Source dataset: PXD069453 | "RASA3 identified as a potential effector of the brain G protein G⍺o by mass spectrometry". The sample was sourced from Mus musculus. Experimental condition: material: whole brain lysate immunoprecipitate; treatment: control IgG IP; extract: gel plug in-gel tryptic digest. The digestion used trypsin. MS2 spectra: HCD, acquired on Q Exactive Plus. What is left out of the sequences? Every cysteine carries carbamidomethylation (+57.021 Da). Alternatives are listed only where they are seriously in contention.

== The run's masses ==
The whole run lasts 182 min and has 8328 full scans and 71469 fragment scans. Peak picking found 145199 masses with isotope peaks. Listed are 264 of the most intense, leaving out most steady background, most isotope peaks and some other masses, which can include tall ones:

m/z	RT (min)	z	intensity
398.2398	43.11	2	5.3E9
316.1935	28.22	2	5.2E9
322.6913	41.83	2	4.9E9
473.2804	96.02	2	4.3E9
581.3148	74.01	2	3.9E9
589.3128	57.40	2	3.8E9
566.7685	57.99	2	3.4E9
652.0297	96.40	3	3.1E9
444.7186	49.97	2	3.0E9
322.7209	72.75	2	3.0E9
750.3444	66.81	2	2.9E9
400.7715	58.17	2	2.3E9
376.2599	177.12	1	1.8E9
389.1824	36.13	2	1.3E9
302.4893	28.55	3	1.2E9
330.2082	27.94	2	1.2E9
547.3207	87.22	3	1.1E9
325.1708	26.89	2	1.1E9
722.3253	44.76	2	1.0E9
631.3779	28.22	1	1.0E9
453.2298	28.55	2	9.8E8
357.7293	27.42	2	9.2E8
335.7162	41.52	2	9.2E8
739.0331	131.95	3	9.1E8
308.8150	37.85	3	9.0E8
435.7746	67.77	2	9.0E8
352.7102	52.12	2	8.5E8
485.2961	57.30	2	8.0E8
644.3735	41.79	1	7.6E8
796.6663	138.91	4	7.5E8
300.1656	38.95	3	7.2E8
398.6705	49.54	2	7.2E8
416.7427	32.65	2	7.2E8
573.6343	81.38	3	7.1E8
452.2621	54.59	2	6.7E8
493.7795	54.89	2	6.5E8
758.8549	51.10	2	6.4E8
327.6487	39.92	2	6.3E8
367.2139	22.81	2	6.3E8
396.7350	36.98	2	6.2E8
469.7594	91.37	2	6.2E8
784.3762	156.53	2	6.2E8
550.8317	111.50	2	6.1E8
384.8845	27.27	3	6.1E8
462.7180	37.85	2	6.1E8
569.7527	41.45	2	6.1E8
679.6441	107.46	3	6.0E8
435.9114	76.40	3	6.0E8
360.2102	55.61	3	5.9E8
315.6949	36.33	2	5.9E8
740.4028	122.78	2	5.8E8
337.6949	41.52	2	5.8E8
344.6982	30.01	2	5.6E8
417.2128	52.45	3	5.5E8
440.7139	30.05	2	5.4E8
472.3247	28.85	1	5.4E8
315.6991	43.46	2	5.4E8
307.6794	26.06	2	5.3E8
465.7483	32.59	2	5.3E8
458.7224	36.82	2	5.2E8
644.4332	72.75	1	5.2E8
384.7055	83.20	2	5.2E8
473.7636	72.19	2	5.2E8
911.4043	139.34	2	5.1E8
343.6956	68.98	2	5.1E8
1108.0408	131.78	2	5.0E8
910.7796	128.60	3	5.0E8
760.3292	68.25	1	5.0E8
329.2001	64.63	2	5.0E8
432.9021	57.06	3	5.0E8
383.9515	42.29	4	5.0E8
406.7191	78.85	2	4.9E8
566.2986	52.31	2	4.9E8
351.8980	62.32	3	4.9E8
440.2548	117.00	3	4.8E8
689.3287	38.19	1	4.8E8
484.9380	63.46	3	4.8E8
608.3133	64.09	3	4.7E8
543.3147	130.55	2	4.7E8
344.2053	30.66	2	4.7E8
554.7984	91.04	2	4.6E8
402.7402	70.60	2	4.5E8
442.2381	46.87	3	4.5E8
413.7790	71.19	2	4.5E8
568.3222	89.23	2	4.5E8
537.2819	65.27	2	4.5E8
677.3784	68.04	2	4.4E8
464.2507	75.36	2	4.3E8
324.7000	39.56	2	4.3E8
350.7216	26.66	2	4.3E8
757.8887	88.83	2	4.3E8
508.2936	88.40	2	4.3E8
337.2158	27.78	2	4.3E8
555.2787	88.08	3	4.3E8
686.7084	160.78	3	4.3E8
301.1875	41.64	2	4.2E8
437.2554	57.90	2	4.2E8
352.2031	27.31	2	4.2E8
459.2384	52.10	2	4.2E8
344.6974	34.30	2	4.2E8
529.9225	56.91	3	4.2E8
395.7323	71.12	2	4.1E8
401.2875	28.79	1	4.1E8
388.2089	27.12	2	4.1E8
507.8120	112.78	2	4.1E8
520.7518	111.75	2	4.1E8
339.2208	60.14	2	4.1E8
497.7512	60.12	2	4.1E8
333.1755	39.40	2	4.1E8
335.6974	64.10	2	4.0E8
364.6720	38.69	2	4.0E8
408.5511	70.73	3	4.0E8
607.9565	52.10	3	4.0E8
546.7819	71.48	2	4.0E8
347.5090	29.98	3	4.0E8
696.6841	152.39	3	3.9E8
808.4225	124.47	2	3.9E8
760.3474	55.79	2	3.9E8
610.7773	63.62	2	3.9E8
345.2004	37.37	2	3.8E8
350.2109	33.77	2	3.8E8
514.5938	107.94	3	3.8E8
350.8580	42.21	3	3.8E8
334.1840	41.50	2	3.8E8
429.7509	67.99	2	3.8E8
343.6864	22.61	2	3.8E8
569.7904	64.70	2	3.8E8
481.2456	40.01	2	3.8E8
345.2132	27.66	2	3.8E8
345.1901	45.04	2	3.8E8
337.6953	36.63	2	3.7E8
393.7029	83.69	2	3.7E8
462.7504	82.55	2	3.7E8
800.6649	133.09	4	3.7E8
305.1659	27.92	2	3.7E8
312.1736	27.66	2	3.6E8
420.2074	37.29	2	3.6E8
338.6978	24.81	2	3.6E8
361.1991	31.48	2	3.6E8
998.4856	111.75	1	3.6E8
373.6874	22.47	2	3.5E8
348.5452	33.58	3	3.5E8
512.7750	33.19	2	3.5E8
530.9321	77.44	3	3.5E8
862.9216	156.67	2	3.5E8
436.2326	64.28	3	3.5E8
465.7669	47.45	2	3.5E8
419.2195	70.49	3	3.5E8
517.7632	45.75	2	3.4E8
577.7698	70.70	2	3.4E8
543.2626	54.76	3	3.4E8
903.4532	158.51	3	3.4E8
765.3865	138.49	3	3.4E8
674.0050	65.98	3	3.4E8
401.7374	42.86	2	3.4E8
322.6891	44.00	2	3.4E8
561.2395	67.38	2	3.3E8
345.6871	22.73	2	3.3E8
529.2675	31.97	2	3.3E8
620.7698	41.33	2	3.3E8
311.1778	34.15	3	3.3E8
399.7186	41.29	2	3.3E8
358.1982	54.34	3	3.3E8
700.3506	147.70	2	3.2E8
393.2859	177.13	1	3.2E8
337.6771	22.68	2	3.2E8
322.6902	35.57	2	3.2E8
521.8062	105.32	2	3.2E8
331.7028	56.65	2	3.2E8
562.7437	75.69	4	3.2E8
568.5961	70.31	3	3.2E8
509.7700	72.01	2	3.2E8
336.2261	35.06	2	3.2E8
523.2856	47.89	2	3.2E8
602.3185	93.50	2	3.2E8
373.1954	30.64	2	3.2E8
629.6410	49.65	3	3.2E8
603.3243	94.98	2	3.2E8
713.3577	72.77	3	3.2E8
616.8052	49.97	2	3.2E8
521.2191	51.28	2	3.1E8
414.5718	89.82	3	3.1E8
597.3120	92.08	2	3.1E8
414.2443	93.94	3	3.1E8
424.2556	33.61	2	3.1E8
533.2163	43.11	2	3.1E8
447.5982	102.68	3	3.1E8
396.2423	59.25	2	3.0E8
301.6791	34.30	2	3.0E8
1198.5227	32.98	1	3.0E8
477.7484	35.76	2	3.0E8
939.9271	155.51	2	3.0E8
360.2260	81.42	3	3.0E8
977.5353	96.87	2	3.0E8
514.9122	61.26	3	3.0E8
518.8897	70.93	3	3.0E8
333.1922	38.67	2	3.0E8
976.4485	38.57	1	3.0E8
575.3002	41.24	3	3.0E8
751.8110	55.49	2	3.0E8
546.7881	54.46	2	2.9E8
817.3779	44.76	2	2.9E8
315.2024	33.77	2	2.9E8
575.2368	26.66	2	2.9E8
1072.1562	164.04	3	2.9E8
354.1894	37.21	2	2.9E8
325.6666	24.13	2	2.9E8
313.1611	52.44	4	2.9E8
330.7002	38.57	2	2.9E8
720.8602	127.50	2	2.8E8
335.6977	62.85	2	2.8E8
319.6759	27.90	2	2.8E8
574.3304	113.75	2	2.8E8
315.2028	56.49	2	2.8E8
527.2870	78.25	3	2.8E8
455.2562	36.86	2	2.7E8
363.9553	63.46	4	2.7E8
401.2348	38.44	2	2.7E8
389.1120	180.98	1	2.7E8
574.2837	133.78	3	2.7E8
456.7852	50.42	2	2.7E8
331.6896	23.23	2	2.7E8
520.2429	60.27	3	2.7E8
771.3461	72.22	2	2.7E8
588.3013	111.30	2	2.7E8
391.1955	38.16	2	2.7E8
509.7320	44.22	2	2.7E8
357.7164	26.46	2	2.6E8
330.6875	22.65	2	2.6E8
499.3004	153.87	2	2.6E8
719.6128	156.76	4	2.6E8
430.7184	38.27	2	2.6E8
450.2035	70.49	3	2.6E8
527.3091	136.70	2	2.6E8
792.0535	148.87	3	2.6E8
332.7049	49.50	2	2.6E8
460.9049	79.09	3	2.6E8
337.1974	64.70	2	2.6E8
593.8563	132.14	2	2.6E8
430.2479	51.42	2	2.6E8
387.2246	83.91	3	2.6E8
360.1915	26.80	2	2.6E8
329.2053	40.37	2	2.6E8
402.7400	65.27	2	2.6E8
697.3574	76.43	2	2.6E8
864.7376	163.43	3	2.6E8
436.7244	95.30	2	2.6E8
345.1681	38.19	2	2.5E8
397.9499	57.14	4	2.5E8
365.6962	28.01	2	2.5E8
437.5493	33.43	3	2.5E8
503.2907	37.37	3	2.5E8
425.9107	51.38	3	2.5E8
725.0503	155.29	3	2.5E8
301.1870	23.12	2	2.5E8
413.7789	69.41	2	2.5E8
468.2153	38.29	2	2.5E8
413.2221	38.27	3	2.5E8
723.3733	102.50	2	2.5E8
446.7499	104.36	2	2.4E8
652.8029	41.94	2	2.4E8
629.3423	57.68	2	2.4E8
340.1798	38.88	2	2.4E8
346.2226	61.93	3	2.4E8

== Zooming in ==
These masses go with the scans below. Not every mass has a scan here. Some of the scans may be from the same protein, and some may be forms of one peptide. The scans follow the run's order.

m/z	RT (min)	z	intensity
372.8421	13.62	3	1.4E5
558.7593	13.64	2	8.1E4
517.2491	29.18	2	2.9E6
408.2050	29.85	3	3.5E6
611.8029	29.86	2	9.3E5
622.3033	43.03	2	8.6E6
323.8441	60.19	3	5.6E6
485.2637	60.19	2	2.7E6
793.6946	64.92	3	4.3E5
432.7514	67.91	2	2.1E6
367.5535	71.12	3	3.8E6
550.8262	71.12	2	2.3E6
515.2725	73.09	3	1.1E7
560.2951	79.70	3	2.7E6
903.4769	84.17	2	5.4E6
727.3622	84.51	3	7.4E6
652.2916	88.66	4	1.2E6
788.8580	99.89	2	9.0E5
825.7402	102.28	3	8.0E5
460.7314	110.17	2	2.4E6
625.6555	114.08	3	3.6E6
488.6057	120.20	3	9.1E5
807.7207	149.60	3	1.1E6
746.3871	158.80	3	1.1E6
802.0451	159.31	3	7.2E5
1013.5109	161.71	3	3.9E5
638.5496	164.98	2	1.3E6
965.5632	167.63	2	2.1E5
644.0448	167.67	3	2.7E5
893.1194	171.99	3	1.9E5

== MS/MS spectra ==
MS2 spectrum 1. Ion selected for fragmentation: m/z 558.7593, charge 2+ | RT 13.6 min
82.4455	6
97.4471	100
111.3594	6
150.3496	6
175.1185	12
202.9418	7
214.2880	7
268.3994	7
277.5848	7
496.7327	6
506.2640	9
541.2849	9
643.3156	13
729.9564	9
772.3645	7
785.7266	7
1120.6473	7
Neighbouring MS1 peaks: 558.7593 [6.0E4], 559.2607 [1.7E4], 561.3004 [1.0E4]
Top candidate: LCAEHGHHR (prob. 99%)
From: Vacuolar protein sorting-associated protein 18 homolog (Vps18, Q8R307)
Peaks accounted for: {"175.1185": "y1", "506.2640": "y4", "643.3156": "y5", "772.3645": "y6"}

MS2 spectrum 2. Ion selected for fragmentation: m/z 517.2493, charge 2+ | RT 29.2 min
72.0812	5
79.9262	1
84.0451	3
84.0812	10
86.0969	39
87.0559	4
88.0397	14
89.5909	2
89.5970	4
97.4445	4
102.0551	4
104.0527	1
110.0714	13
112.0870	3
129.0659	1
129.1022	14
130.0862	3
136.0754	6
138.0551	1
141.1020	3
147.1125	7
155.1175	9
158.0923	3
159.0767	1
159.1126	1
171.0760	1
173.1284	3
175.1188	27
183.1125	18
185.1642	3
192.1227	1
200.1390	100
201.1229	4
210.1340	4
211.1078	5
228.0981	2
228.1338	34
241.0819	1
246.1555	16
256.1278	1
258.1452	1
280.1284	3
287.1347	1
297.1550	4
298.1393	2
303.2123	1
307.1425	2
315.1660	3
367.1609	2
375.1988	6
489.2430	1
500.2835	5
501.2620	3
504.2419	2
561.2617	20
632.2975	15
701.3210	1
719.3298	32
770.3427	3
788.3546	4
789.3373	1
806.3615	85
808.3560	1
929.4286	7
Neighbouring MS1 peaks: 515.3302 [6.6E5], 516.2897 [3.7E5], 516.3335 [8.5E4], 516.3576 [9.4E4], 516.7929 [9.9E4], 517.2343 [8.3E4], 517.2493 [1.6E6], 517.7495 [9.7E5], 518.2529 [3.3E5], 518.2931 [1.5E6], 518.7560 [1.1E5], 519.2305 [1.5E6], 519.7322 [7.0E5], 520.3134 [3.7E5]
Top candidate: NLSSAGEEAR (prob. 99%)
From: Plakophilin-4 (Pkp4, Q68FH0)
Peaks accounted for: {"84.0451": "imm E-H2O", "86.0969": "imm L/I", "87.0559": "a1", "102.0551": "imm E", "112.0870": "imm R-NH3", "129.0659": "int(AG)", "158.0923": "y1-NH3", "159.0767": "int(SA)", "173.1284": "int(LS-CO)", "175.1188": "y1", "183.1125": "int(LS-H2O)", "200.1390": "a2", "201.1229": "int(LS)", "211.1078": "b2-NH3", "228.1338": "b2", "246.1555": "y2", "297.1550": "b3-H2O", "298.1393": "b3-NH3", "315.1660": "b3", "375.1988": "y3", "504.2419": "y4", "561.2617": "y5", "632.2975": "y6", "701.3210": "y7-H2O", "719.3298": "y7", "789.3373": "y8-NH3", "806.3615": "y8"}

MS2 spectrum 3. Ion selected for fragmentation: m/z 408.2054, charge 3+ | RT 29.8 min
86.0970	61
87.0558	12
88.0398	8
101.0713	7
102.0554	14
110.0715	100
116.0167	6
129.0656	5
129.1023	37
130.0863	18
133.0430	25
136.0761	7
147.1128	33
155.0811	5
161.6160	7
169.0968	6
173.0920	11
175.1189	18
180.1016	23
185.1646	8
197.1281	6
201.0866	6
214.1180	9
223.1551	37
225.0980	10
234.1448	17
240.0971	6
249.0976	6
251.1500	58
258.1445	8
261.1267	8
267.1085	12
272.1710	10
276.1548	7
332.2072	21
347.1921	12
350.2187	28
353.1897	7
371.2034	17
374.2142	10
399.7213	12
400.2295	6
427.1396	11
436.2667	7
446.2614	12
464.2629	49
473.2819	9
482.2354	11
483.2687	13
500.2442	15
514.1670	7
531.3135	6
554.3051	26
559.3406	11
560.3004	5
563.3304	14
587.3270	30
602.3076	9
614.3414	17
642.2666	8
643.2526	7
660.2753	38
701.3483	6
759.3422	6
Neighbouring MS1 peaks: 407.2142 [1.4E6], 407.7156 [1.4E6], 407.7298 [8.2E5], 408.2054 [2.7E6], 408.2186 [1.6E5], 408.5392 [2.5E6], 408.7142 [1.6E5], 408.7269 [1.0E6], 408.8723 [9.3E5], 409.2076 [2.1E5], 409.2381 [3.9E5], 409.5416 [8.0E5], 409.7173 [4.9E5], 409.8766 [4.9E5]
Top candidate: HLVNVCEHSK (prob. 99%)
From: Oligophrenin-1 (Ophn1, Q99J31)
Peaks accounted for: {"86.0970": "imm L/I", "87.0558": "imm N", "102.0554": "imm E", "110.0715": "imm H", "129.1023": "y1-H2O", "130.0863": "y1-NH3", "133.0430": "imm C(cam)", "147.1128": "y1", "214.1180": "int(VN)", "223.1551": "a2", "225.0980": "int(HS)", "234.1448": "y2", "249.0976": "int(EH-H2O)", "251.1500": "b2", "267.1085": "int(EH)", "332.2072": "b3-H2O", "350.2187": "b3", "353.1897": "y3-H2O", "371.2034": "y3", "427.1396": "int(CEH)", "436.2667": "a4", "464.2629": "b4", "482.2354": "y4-H2O", "500.2442": "y4", "563.3304": "b5", "642.2666": "y5-H2O", "643.2526": "y5-NH3", "660.2753": "y5", "759.3422": "y6"}

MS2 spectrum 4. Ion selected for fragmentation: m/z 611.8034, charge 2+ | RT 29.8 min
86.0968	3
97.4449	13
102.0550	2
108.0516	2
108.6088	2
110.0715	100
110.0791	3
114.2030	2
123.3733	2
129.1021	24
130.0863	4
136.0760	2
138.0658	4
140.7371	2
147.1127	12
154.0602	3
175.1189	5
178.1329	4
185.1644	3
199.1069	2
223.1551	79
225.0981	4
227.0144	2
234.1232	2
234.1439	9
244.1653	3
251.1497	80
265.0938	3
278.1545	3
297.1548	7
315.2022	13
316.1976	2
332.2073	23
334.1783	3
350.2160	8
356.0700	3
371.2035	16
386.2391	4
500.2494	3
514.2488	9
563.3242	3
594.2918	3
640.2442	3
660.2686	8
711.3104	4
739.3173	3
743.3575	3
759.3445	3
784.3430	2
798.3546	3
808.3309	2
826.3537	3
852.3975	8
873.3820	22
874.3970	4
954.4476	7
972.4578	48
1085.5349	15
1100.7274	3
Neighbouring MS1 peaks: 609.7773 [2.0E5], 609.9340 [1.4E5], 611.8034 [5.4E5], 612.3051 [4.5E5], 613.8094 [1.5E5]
The same neutral mass as scan 3, in a different charge state and at about the same time. Recurring here: scan 3's b3, b5, y1, y2, y3, y4, y5 and y6.
Top candidate: HLVNVCEHSK (prob. 99%)
From: Oligophrenin-1 (Ophn1, Q99J31)
Peaks accounted for: {"86.0968": "imm L/I", "102.0550": "imm E", "110.0715": "imm H", "129.1021": "y1-H2O", "130.0863": "y1-NH3", "147.1127": "y1", "223.1551": "a2", "225.0981": "int(HS)", "234.1439": "y2", "251.1497": "b2", "332.2073": "b3-H2O", "350.2160": "b3", "371.2035": "y3", "500.2494": "y4", "563.3242": "b5", "660.2686": "y5", "759.3445": "y6", "852.3975": "b7", "873.3820": "y7", "954.4476": "y8-H2O", "972.4578": "y8", "1085.5349": "y9"}

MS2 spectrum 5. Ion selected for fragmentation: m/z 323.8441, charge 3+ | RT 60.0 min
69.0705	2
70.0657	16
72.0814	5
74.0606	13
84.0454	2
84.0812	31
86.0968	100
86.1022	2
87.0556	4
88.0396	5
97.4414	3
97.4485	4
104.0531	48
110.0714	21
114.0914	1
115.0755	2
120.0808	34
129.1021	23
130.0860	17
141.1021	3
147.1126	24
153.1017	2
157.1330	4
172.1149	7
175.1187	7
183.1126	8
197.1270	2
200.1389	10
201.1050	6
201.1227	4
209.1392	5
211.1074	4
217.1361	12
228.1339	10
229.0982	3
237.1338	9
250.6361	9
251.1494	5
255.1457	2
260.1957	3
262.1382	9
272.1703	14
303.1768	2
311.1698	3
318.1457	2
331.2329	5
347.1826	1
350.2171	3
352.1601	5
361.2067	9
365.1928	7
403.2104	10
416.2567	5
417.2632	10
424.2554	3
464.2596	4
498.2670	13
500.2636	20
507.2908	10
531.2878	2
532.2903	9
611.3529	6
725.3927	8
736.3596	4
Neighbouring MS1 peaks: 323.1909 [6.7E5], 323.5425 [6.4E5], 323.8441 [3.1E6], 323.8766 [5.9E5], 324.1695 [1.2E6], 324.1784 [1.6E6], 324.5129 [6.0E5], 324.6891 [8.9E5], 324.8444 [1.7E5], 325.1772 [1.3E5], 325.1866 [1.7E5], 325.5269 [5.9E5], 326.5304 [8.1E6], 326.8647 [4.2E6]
Top candidate: MLNIHVDK (prob. 99%)
From: WD repeat-containing protein 47 (Wdr47, Q8CGF6)
Peaks accounted for: {"72.0814": "imm V", "74.0606": "y1²⁺", "84.0812": "imm K-NH3", "86.0968": "imm L/I", "87.0556": "imm N", "88.0396": "imm D", "104.0531": "imm M", "110.0714": "imm H", "129.1021": "y1-H2O", "130.0860": "y1-NH3", "147.1126": "y1", "200.1389": "int(LN-CO)", "209.1392": "int(HV-CO)", "217.1361": "a2", "228.1339": "int(LN)", "237.1338": "int(HV)", "251.1494": "int(IH)", "262.1382": "y2", "350.2171": "int(IHV)", "352.1601": "int(HVD)", "361.2067": "y3", "365.1928": "int(NIH)", "403.2104": "b7-H2O²⁺", "464.2596": "int(NIHV)", "498.2670": "y4", "611.3529": "y5", "725.3927": "y6"}

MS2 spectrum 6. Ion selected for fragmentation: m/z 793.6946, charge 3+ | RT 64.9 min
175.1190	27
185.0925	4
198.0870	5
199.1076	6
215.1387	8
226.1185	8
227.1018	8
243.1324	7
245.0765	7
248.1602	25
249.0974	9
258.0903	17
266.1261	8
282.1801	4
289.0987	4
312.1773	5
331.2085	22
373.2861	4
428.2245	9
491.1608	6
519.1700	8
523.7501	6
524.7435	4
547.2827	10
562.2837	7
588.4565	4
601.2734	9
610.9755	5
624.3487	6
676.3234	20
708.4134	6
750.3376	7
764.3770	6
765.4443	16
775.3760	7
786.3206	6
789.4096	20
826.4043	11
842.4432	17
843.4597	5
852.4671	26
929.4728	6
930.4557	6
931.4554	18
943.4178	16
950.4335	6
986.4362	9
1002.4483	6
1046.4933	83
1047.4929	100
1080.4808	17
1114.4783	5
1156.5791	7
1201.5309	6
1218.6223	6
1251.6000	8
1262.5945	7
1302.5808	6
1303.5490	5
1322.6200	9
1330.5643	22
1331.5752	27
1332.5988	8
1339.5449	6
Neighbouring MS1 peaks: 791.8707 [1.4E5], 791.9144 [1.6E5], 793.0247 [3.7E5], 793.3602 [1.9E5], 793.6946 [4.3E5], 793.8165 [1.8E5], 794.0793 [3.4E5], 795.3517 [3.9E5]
Top candidate: SPSRPVSDCQSEPCLETDVGR picked at isotope +3 (prob. 99%)
From: Oligophrenin-1 (Ophn1, Q99J31)
Peaks accounted for: {"175.1190": "y1", "185.0925": "b2", "331.2085": "y3", "428.2245": "b4", "523.7501": "y9²⁺", "547.2827": "y5", "624.3487": "b6", "676.3234": "y6", "789.4096": "y7", "826.4043": "b8", "986.4362": "b9", "1046.4933": "y9", "1047.4929": "y9+i", "1201.5309": "b11", "1302.5808": "a12", "1330.5643": "b12", "1331.5752": "b12+i"}

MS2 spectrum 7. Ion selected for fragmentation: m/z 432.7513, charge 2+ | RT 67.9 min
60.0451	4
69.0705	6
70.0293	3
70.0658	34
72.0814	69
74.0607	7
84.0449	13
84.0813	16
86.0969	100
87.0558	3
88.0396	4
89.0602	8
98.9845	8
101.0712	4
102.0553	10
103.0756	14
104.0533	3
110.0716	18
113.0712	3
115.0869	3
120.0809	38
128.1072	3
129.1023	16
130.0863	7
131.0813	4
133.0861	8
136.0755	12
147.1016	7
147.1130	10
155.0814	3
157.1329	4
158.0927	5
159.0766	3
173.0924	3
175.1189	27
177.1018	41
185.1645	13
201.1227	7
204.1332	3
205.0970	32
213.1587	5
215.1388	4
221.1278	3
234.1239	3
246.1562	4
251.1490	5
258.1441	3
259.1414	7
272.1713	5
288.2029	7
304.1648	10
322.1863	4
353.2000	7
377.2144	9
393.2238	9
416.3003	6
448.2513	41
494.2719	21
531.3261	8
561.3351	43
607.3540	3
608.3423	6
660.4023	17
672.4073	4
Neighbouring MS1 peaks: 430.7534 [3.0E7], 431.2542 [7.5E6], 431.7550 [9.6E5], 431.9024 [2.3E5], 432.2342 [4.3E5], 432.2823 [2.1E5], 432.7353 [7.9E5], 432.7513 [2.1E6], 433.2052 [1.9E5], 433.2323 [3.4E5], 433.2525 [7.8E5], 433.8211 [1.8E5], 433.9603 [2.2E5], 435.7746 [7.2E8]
Top candidate: GFVIATTR (prob. 99%)
From: Vacuolar protein sorting-associated protein 18 homolog (Vps18, Q8R307)
Peaks accounted for: {"72.0814": "imm V", "74.0607": "imm T", "86.0969": "imm L/I", "120.0809": "imm F", "155.0814": "int(AT-H2O)", "158.0927": "y1-NH3", "173.0924": "int(AT)", "175.1189": "y1", "177.1018": "a2", "185.1645": "int(VI-CO)", "205.0970": "b2", "213.1587": "int(VI)", "259.1414": "y2-NH3", "304.1648": "b3", "377.2144": "y3", "448.2513": "y4", "561.3351": "y5", "660.4023": "y6"}

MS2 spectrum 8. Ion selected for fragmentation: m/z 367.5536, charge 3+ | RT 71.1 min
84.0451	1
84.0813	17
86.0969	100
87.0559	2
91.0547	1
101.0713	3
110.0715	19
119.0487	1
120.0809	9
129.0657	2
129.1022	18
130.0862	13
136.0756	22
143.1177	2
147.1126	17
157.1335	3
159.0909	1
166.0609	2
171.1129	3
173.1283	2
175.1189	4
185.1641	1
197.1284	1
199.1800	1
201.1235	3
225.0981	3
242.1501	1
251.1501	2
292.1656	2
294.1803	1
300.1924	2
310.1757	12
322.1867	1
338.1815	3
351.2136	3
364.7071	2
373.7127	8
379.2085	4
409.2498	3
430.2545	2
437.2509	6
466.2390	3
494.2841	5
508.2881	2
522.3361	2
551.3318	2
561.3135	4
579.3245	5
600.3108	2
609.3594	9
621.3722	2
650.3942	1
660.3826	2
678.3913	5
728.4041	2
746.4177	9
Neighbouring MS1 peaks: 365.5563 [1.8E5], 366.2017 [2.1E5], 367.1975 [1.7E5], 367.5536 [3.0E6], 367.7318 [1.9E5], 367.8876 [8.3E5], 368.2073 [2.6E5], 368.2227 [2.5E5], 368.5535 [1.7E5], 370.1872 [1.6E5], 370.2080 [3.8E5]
Top candidate: LGAIHSLVYK (prob. 99%)
From: Oligophrenin-1 (Ophn1, Q99J31)
Peaks accounted for: {"84.0813": "imm K-NH3", "86.0969": "imm L/I", "101.0713": "int(GA-CO)", "110.0715": "imm H", "129.0657": "int(GA)", "129.1022": "y1-H2O", "130.0862": "y1-NH3", "136.0756": "imm Y", "143.1177": "a2", "147.1126": "y1", "171.1129": "b2", "173.1283": "int(SL-CO)", "201.1235": "int(SL)", "225.0981": "int(HS)", "242.1501": "b3", "251.1501": "int(IH)", "292.1656": "y2-H2O", "300.1924": "int(SLV)", "310.1757": "y2", "322.1867": "int(AIH)", "338.1815": "int(IHS)", "364.7071": "y6-H2O²⁺", "373.7127": "y6²⁺", "379.2085": "int(GAIH)", "430.2545": "y7²⁺", "437.2509": "int(HSLV)", "494.2841": "y9²⁺", "551.3318": "a6", "561.3135": "b6-H2O", "579.3245": "b6", "609.3594": "y5", "728.4041": "y6-H2O", "746.4177": "y6"}

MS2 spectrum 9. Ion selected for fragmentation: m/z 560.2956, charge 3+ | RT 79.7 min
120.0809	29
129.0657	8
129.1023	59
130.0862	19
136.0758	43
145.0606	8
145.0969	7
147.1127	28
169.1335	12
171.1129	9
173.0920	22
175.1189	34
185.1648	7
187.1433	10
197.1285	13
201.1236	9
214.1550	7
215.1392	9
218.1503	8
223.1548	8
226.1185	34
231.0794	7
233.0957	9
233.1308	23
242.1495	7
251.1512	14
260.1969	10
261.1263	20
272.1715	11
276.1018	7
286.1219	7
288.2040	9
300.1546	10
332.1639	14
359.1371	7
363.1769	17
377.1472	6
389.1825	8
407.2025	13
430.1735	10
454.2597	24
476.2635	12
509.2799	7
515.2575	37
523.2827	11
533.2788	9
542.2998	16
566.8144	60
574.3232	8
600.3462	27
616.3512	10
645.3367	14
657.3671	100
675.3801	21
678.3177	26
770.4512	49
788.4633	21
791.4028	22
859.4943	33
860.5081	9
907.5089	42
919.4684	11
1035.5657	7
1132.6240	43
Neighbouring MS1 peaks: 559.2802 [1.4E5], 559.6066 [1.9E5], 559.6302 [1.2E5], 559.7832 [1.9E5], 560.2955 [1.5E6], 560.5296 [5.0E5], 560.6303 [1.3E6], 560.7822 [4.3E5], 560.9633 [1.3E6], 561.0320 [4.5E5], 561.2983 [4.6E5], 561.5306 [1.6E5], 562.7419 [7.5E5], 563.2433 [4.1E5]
Top candidate: SGMTAVPQHLGPSLQR (prob. 99%)
From: Plakophilin-4 (Pkp4, Q68FH0)
Peaks accounted for: {"145.0606": "b2", "175.1189": "y1", "276.1018": "b3", "359.1371": "b4-H2O", "363.1769": "int(PQH)", "377.1472": "b4", "430.1735": "b5-H2O", "454.2597": "y8²⁺", "476.2635": "int(PQHL)", "509.2799": "y9-H2O²⁺", "533.2788": "int(PQHLG)", "566.8144": "y10²⁺", "600.3462": "y5", "616.3512": "y11²⁺", "657.3671": "y6", "770.4512": "y7", "907.5089": "y8", "1035.5657": "y9", "1132.6240": "y10"}

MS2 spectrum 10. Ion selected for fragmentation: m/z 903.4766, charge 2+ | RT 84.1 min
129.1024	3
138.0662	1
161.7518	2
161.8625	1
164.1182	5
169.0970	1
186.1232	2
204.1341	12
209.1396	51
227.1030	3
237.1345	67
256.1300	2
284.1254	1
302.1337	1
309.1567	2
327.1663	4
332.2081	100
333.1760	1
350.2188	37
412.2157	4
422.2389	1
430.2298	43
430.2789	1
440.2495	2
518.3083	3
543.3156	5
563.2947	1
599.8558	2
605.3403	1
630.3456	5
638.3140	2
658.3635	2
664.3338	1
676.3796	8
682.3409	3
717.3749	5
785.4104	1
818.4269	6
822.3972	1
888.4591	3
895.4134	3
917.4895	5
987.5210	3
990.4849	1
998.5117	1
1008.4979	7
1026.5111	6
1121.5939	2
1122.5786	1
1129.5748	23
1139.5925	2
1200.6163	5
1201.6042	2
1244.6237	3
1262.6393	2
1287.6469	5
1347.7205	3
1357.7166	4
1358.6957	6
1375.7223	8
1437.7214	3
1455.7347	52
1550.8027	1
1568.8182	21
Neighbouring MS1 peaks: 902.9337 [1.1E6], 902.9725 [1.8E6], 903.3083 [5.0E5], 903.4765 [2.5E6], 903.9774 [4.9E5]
Top candidate: none found

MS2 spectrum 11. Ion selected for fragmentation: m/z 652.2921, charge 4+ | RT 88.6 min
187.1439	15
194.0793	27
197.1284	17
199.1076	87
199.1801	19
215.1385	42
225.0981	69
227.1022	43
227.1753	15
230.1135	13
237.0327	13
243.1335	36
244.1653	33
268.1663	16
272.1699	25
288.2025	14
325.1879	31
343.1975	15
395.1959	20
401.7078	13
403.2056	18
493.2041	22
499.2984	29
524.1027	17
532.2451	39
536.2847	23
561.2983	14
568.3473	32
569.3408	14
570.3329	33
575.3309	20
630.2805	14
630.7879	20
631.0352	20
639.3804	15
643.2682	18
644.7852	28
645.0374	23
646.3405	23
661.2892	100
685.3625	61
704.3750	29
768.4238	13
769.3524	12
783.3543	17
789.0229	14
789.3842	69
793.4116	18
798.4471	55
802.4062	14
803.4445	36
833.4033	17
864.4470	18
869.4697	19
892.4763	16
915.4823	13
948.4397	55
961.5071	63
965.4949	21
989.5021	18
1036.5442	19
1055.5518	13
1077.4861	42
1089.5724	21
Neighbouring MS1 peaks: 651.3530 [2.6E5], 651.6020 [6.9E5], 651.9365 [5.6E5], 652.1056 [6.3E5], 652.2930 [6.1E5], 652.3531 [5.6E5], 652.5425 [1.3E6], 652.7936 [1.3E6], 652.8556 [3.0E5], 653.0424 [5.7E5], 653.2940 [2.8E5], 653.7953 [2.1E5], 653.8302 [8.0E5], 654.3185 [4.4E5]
Top candidate: unidentified

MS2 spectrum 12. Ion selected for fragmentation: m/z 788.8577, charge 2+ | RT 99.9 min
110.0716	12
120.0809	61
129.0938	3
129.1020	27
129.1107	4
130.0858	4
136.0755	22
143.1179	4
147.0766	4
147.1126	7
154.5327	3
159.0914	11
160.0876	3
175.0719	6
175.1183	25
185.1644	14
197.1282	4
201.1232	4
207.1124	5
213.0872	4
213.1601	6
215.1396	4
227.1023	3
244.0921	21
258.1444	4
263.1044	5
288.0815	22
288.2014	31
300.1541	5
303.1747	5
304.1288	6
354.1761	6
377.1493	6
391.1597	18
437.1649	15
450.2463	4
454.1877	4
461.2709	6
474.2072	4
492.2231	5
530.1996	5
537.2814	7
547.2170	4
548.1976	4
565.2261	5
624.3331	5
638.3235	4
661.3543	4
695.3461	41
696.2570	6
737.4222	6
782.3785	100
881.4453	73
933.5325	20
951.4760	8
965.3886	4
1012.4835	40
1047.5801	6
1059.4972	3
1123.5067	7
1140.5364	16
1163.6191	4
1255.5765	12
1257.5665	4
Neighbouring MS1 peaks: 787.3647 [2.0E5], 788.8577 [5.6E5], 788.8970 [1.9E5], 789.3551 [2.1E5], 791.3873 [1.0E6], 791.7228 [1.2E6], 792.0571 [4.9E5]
Top candidate: SSFDQMVSGTSFQR (prob. 99%)
From: 2-oxoglutarate dehydrogenase-like, mitochondrial (Ogdhl, B2RXT3)
Peaks accounted for: {"120.0809": "imm F", "147.0766": "a2", "175.0719": "b2", "175.1183": "y1", "244.0921": "int(DQ)", "263.1044": "int(FD)", "303.1747": "y2", "304.1288": "b3-H2O", "391.1597": "int(FDQ)", "437.1649": "b4", "450.2463": "y3", "537.2814": "y4", "547.2170": "b5-H2O", "548.1976": "b5-NH3", "565.2261": "b5", "638.3235": "y5", "695.3461": "y6", "696.2570": "b6", "782.3785": "y7", "881.4453": "y8", "1012.4835": "y9", "1123.5067": "y10-NH3", "1140.5364": "y10", "1255.5765": "y11"}

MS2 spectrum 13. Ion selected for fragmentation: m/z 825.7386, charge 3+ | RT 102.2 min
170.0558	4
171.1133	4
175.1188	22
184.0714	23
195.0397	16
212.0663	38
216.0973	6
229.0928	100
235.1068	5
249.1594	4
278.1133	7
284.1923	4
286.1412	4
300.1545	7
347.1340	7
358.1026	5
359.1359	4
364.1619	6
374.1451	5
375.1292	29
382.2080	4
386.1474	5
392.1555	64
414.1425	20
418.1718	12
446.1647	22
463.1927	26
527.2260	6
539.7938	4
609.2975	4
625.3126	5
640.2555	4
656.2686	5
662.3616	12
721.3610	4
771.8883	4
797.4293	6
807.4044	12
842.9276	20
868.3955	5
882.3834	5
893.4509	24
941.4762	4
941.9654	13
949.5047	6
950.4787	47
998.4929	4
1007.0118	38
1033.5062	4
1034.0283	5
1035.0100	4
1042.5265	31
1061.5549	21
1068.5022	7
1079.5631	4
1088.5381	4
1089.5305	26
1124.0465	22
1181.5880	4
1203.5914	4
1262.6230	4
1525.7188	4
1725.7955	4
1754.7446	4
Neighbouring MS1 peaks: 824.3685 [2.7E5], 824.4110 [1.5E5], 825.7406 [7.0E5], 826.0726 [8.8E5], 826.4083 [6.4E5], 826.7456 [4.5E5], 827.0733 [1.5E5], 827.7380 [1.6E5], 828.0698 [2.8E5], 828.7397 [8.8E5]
Top candidate: NNYALNTAATYAEPYRPVQYR (prob. 99%)
From: Plakophilin-4 (Pkp4, Q68FH0)
Peaks accounted for: {"175.1188": "y1", "212.0663": "b2-NH3", "216.0973": "int(NT)", "229.0928": "b2", "235.1068": "int(YA)", "278.1133": "int(NY)", "364.1619": "a3", "374.1451": "b3-H2O", "375.1292": "b3-NH3", "392.1555": "b3", "446.1647": "b4-NH3", "463.1927": "b4", "539.7938": "y8²⁺", "662.3616": "y5", "721.3610": "y11²⁺", "771.8883": "y12²⁺", "807.4044": "y13²⁺", "842.9276": "y14²⁺", "893.4509": "y15²⁺", "941.4762": "y16-H2O²⁺", "941.9654": "y16-NH3²⁺", "950.4787": "y16²⁺", "998.4929": "y17-NH3²⁺", "1007.0118": "y17²⁺", "1034.0283": "y18-NH3²⁺", "1042.5265": "y18²⁺", "1061.5549": "y8-NH3", "1124.0465": "y19²⁺"}

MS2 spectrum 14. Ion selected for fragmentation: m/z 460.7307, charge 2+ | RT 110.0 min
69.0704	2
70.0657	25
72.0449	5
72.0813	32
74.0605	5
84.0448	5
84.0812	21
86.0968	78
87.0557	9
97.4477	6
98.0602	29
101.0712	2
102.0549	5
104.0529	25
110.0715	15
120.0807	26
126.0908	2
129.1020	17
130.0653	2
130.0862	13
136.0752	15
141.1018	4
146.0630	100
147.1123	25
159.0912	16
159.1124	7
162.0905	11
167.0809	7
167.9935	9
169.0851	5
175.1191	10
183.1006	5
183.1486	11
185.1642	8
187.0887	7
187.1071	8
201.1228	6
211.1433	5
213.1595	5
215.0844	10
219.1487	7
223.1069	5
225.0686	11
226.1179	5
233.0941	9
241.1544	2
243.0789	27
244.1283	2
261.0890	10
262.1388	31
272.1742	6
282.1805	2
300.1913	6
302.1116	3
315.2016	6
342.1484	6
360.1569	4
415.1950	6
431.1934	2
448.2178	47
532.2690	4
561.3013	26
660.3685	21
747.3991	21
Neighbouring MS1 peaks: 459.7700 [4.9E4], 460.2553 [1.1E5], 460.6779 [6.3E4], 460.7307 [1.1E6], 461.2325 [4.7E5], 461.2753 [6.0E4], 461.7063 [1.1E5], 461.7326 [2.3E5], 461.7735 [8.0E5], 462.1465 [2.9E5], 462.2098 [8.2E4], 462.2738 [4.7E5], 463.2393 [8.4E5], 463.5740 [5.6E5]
Top candidate: [Acetyl]-MSLWVDK (prob. 55%); or something unlisted (prob. 45%)
From: Replication factor C subunit 3 (Rfc3, Q8R323), if the peptide is right
Peaks accounted for: {"72.0813": "imm V", "84.0812": "imm K-NH3", "86.0968": "imm L/I", "104.0529": "imm M", "129.1020": "y1-H2O", "130.0862": "y1-NH3", "146.0630": "a1", "147.1123": "y1", "159.0912": "imm W", "201.1228": "int(SL)", "233.0941": "a2", "243.0789": "b2-H2O", "244.1283": "y2-H2O", "261.0890": "b2", "262.1388": "y2", "660.3685": "y5", "747.3991": "y6"}

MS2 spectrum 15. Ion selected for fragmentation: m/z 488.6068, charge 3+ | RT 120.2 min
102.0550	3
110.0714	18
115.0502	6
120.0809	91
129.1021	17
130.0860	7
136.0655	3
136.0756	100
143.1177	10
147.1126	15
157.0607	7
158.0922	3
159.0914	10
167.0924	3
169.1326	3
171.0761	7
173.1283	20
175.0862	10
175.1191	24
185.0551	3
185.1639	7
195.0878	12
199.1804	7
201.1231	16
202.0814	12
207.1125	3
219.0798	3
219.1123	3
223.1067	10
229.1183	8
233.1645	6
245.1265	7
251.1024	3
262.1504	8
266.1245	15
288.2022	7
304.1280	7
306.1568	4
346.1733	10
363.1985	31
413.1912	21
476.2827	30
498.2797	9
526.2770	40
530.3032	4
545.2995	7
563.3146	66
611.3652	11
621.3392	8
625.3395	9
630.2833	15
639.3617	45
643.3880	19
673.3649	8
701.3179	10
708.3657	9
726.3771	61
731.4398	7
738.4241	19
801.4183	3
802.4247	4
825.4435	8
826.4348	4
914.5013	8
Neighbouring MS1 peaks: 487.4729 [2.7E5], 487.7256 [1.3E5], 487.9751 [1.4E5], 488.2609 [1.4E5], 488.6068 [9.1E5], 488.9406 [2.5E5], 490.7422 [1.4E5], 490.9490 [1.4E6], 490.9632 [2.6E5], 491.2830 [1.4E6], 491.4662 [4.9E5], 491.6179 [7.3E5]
Top candidate: GHAFILVYSITSR (prob. 99%)
From: GTP-binding protein Di-Ras2 (Diras2, Q5PR73)
Peaks accounted for: {"110.0714": "imm H", "120.0809": "imm F", "136.0756": "imm Y", "158.0922": "y1-NH3", "167.0924": "a2", "173.1283": "int(SI-CO)", "175.1191": "y1", "195.0878": "b2", "201.1231": "int(SI)", "219.1123": "int(AF)", "223.1067": "int(YS-CO)", "245.1265": "y2-NH3", "251.1024": "int(YS)", "262.1504": "y2", "266.1245": "b3", "346.1733": "y3-NH3", "363.1985": "y3", "413.1912": "b4", "476.2827": "y4", "498.2797": "a5", "526.2770": "b5", "545.2995": "y5-H2O", "563.3146": "y5", "611.3652": "a6", "639.3617": "b6", "708.3657": "y6-H2O", "726.3771": "y6", "738.4241": "b7", "825.4435": "y7"}

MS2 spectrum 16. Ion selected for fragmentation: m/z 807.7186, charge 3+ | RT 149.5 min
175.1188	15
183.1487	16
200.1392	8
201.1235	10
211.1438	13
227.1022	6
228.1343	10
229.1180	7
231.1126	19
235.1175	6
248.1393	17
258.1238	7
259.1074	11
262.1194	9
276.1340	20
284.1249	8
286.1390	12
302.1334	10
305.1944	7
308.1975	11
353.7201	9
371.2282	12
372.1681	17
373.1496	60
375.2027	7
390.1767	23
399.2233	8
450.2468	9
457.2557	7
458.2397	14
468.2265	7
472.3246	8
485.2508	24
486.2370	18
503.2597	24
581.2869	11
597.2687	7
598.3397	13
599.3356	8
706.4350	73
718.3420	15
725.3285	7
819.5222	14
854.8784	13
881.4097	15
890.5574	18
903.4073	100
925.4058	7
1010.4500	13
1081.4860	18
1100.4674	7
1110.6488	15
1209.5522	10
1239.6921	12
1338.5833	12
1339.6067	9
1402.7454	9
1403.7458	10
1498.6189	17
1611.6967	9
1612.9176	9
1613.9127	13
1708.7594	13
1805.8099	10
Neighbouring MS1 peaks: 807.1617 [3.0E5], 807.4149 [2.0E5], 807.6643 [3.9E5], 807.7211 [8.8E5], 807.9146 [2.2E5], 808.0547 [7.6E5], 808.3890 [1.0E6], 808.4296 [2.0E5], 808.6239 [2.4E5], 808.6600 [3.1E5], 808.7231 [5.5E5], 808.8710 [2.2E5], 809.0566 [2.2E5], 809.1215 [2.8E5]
Top candidate: QFNLIPPICEQAEYHMFQR (prob. 99%)
From: Voltage-gated potassium channel subunit beta-2 (Kcnab2, P62482)
Peaks accounted for: {"175.1188": "y1", "183.1487": "int(IP-CO)", "200.1392": "int(NL-CO)", "211.1438": "int(IP)", "228.1343": "int(NL)", "248.1393": "a2", "258.1238": "b2-H2O", "259.1074": "b2-NH3", "262.1194": "int(FN)", "276.1340": "b2", "308.1975": "int(IPP)", "372.1681": "b3-H2O", "373.1496": "b3-NH3", "375.2027": "int(FNL)", "390.1767": "b3", "450.2468": "y3", "468.2265": "int(PPIC)", "485.2508": "b4-H2O", "486.2370": "b4-NH3", "503.2597": "b4", "581.2869": "y4", "597.2687": "int(PPICE)", "598.3397": "b5-H2O", "718.3420": "y5", "725.3285": "int(PPICEQ)", "854.8784": "y13²⁺", "881.4097": "y6", "903.4073": "y14²⁺", "1010.4500": "y7", "1081.4860": "y8", "1209.5522": "y9", "1338.5833": "y10", "1498.6189": "y11", "1611.6967": "y12", "1708.7594": "y13", "1805.8099": "y14"}

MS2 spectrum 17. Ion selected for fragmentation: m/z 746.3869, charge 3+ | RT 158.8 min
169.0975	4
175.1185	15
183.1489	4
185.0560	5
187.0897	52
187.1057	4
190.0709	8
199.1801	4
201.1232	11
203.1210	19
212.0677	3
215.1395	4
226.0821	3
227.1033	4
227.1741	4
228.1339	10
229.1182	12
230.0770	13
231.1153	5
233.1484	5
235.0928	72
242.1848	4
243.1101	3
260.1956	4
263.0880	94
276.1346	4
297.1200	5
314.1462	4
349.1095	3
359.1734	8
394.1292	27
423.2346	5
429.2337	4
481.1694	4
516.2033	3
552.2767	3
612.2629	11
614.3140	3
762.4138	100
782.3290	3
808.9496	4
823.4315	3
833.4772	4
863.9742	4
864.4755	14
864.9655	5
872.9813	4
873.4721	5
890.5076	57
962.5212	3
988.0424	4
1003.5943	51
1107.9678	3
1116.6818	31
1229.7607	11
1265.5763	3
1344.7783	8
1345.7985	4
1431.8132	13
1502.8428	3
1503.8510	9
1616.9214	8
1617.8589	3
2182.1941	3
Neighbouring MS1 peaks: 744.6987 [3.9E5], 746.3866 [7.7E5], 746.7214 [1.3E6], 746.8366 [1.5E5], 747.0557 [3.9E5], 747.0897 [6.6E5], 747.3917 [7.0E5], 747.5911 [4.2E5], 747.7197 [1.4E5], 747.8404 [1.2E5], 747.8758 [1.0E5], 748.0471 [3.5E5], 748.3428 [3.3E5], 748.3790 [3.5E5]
Top candidate: MMMVQNASDLLIKPLETFR (prob. 99%)
From: Oligophrenin-1 (Ophn1, Q99J31)
Peaks accounted for: {"175.1185": "y1", "199.1801": "int(LL-CO)", "201.1232": "int(DL-CO)", "203.1210": "int(MV-CO)", "227.1741": "int(LL)", "228.1339": "int(VQ)", "229.1182": "int(DL)", "231.1153": "int(MV)", "235.0928": "a2", "242.1848": "int(IK)", "243.1101": "int(QN)", "263.0880": "b2", "314.1462": "int(QNA)", "359.1734": "int(MVQ)", "394.1292": "b3", "423.2346": "y3", "429.2337": "int(SDLL)", "552.2767": "y4", "762.4138": "y6", "808.9496": "y14²⁺", "863.9742": "y15-H2O²⁺", "864.4755": "y15-NH3²⁺", "872.9813": "y15²⁺", "873.4721": "y7-NH3", "890.5076": "y7", "988.0424": "y17²⁺", "1003.5943": "y8", "1116.6818": "y9", "1229.7607": "y10", "1344.7783": "y11", "1431.8132": "y12", "1502.8428": "y13"}

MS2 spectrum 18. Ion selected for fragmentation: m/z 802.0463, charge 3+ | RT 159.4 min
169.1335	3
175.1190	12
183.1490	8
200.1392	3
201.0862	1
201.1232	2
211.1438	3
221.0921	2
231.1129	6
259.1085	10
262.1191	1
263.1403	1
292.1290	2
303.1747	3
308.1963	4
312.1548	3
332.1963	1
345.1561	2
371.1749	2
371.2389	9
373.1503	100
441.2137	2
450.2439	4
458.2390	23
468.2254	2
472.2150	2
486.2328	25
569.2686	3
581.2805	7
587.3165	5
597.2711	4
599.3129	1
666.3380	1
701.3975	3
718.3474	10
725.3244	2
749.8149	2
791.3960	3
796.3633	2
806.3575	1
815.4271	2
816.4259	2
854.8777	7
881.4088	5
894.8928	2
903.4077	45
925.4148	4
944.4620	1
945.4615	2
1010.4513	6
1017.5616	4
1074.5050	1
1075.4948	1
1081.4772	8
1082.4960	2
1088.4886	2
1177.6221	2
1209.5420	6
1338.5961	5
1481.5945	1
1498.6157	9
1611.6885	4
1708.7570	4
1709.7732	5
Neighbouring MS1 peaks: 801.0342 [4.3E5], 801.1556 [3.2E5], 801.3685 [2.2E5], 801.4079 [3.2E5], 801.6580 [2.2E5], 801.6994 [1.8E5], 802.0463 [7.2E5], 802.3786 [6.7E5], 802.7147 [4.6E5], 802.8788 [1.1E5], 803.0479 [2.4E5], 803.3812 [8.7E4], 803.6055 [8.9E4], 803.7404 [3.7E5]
Relative to scan 16, the neutral mass is about 17.02 Da lighter. Shared peaks include that scan's y8, y9, y10, y11, y12, y13, y13²⁺ and y14²⁺. Shifted by that mass: that scan's b3 to 373.1503, b4 to 486.2328.
Top candidate: [Gln->pyro-Glu]-QFNLIPPICEQAEYHMFQR (prob. 99%)
From: Voltage-gated potassium channel subunit beta-2 (Kcnab2, P62482)
Peaks accounted for: {"175.1190": "y1", "183.1490": "int(IP-CO)", "201.0862": "int(AE)", "211.1438": "int(IP)", "231.1129": "a2", "259.1085": "b2", "262.1191": "int(FN)", "303.1747": "y2", "308.1963": "int(IPP)", "345.1561": "a3", "371.1749": "int(PIC)", "373.1503": "b3", "441.2137": "y6²⁺", "450.2439": "y3", "458.2390": "a4", "468.2254": "b4-H2O", "486.2328": "b4", "581.2805": "y4", "597.2711": "int(PPICE)", "599.3129": "b5", "718.3474": "y5", "725.3244": "int(PPICEQ)", "749.8149": "y11²⁺", "796.3633": "prec-NH3³⁺", "806.3575": "y12²⁺", "854.8777": "y13²⁺", "881.4088": "y6", "894.8928": "y14-NH3²⁺", "903.4077": "y14²⁺", "1010.4513": "y7", "1081.4772": "y8", "1209.5420": "y9", "1338.5961": "y10", "1481.5945": "y11-NH3", "1498.6157": "y11", "1611.6885": "y12", "1708.7570": "y13", "1709.7732": "y13+i"}

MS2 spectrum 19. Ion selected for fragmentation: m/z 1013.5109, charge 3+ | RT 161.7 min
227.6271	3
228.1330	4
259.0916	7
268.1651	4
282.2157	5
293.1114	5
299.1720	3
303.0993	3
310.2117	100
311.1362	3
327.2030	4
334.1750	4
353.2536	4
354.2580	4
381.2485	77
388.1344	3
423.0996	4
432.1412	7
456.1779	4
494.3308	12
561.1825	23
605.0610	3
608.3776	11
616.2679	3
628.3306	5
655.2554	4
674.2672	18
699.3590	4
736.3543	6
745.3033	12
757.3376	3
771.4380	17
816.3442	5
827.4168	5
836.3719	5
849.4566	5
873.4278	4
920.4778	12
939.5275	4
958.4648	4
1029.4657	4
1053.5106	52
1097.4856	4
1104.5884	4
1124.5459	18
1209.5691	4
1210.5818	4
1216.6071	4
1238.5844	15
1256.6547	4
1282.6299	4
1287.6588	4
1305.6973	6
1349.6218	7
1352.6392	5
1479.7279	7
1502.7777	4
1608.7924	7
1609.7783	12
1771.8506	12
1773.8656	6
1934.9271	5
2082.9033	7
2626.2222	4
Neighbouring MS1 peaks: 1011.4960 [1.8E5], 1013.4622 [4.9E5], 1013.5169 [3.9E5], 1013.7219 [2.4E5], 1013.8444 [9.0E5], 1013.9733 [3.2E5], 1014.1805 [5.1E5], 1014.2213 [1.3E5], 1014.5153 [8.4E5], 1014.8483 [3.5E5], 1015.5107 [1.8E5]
Top candidate: [Delta:H(2)C(2)]-LGLALNYSVFYYEIQNAPEQACHLAK (prob. 90%)
From: 14-3-3 protein gamma (Ywhag, P61982)
Peaks accounted for: {"228.1330": "int(LN)", "282.2157": "a3", "293.1114": "int(YE)", "299.1720": "int(ALN)", "310.2117": "b3", "311.1362": "int(FY)", "334.1750": "int(SVF)", "353.2536": "a4", "381.2485": "b4", "456.1779": "int(YYE)", "494.3308": "b5", "608.3776": "b6", "628.3306": "y5", "699.3590": "y6", "771.4380": "b7", "827.4168": "y7", "939.5275": "b9-H2O", "1053.5106": "y9", "1104.5884": "b10", "1124.5459": "y10", "1238.5844": "y11", "1349.6218": "y12-NH3", "1479.7279": "y13", "1608.7924": "y14", "1771.8506": "y15", "1934.9271": "y16"}

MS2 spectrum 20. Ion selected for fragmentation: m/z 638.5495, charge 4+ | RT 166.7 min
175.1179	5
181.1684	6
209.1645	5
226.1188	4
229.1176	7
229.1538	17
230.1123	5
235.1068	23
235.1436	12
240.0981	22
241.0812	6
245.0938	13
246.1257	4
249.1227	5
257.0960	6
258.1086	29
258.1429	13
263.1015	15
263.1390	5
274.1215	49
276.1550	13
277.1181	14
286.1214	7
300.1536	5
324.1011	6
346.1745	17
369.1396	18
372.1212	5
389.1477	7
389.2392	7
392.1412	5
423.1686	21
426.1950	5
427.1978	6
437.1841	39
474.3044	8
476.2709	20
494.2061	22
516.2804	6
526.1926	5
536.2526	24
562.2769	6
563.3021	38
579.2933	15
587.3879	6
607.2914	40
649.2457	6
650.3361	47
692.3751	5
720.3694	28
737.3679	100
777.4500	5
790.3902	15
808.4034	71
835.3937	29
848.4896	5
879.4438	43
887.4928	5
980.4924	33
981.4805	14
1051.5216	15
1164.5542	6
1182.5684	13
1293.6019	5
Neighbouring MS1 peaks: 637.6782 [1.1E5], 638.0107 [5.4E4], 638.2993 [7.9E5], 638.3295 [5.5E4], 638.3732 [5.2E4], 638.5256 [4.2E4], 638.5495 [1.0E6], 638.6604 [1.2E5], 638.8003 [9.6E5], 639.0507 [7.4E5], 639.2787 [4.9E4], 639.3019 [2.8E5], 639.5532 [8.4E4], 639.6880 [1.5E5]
Top candidate: not identified
A peptide near this m/z would explain some peaks: LCYVALDFEQEMATAASSSSLEK/4 at m/z 638.30, with b2 274.1215, y2 276.1550, y3 389.2392, b3 437.1841, y4 476.2709, b4 536.2526, y5 563.3021, b5 607.2914, y6 650.3361, y7 737.3679, y8 808.4034, y9 879.4438, y10 980.4924, y11 1051.5216, y12 1182.5684

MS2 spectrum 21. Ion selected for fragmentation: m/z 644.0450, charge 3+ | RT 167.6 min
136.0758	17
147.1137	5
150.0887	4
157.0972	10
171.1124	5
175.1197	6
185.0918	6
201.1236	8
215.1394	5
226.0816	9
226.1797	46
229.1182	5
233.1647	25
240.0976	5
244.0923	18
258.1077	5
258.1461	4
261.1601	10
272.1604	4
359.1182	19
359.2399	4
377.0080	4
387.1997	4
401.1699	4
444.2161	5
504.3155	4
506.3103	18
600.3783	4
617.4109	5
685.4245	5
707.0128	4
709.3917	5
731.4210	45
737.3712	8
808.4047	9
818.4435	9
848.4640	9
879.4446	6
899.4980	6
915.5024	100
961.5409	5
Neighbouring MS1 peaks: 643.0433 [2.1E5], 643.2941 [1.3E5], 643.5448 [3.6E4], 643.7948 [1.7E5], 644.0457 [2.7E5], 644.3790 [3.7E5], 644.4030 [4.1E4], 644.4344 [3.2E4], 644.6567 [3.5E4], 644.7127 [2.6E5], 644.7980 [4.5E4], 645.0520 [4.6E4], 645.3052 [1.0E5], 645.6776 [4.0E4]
Top candidate: FLLTGLLSGLPSPQFAIR (prob. 90%)
From: WD repeat-containing protein 11 (Wdr11, Q8K1X1)
Peaks accounted for: {"157.0972": "int(PS-CO)", "171.1124": "int(GL)", "175.1197": "y1", "185.0918": "int(PS)", "201.1236": "int(LS)", "215.1394": "int(LT)", "233.1647": "a2", "258.1461": "int(LSG)", "261.1601": "b2", "272.1604": "int(LTG)", "359.2399": "y3", "506.3103": "y4", "731.4210": "y6", "818.4435": "y7", "915.5024": "y8"}

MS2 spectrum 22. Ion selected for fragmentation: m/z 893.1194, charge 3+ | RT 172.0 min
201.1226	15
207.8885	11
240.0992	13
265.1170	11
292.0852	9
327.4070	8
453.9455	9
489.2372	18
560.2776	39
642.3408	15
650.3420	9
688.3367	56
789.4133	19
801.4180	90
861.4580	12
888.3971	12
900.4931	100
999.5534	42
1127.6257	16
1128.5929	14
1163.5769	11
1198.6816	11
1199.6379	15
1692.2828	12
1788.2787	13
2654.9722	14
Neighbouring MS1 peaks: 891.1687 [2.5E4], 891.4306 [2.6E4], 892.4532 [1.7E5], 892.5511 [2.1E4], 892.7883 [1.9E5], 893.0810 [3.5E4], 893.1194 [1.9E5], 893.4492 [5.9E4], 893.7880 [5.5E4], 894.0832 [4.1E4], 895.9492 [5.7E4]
Top candidate: no reliable match

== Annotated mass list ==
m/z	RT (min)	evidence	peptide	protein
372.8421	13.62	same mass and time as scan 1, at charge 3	LCAEHGHHR	Vps18
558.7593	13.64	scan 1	LCAEHGHHR	Vps18
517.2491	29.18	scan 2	NLSSAGEEAR	Pkp4
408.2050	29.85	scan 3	HLVNVCEHSK	Ophn1
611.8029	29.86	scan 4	HLVNVCEHSK	Ophn1
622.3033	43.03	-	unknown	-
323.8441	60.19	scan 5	MLNIHVDK	Wdr47
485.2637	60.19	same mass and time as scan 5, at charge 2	MLNIHVDK	Wdr47
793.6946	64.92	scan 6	SPSRPVSDCQSEPCLETDVGR picked at isotope +3	Ophn1
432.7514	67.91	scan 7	GFVIATTR	Vps18
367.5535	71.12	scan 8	LGAIHSLVYK	Ophn1
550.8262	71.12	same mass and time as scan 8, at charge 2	LGAIHSLVYK	Ophn1
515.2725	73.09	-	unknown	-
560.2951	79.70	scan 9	SGMTAVPQHLGPSLQR	Pkp4
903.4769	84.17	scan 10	unknown	-
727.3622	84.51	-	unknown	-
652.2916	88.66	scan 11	unknown	-
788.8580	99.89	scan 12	SSFDQMVSGTSFQR	Ogdhl
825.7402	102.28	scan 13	NNYALNTAATYAEPYRPVQYR	Pkp4
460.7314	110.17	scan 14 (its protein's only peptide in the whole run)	[Acetyl]-MSLWVDK (uncertain)	Rfc3, if the peptide is right (rests on one peptide)
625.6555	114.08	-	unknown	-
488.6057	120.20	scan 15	GHAFILVYSITSR	Diras2
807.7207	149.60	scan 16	QFNLIPPICEQAEYHMFQR	Kcnab2
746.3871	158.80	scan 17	MMMVQNASDLLIKPLETFR	Ophn1
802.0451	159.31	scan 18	[Gln->pyro-Glu]-QFNLIPPICEQAEYHMFQR	Kcnab2
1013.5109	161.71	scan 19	[Delta:H(2)C(2)]-LGLALNYSVFYYEIQNAPEQACHLAK	Ywhag
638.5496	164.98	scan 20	unknown	-
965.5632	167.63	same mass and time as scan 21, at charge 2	FLLTGLLSGLPSPQFAIR	Wdr11
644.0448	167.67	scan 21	FLLTGLLSGLPSPQFAIR	Wdr11
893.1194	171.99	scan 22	unknown	-

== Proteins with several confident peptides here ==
- Scans 1 and 7: 2 peptides of Vacuolar protein sorting-associated protein 18 homolog (Vps18, Q8R307). These scans cover residues 218-225 and 703-711 of its 973 residues.
- Scans 2, 9 and 13: 3 peptides of Plakophilin-4 (Pkp4, Q68FH0). These scans cover residues 340-355, 467-487 and 698-707 of its 1190 residues.
- Scans 3, 4, 6, 8 and 17: 4 peptides of Oligophrenin-1 (Ophn1, Q99J31). These scans cover residues 102-120, 482-491, 506-515 and 652-672 of its 802 residues.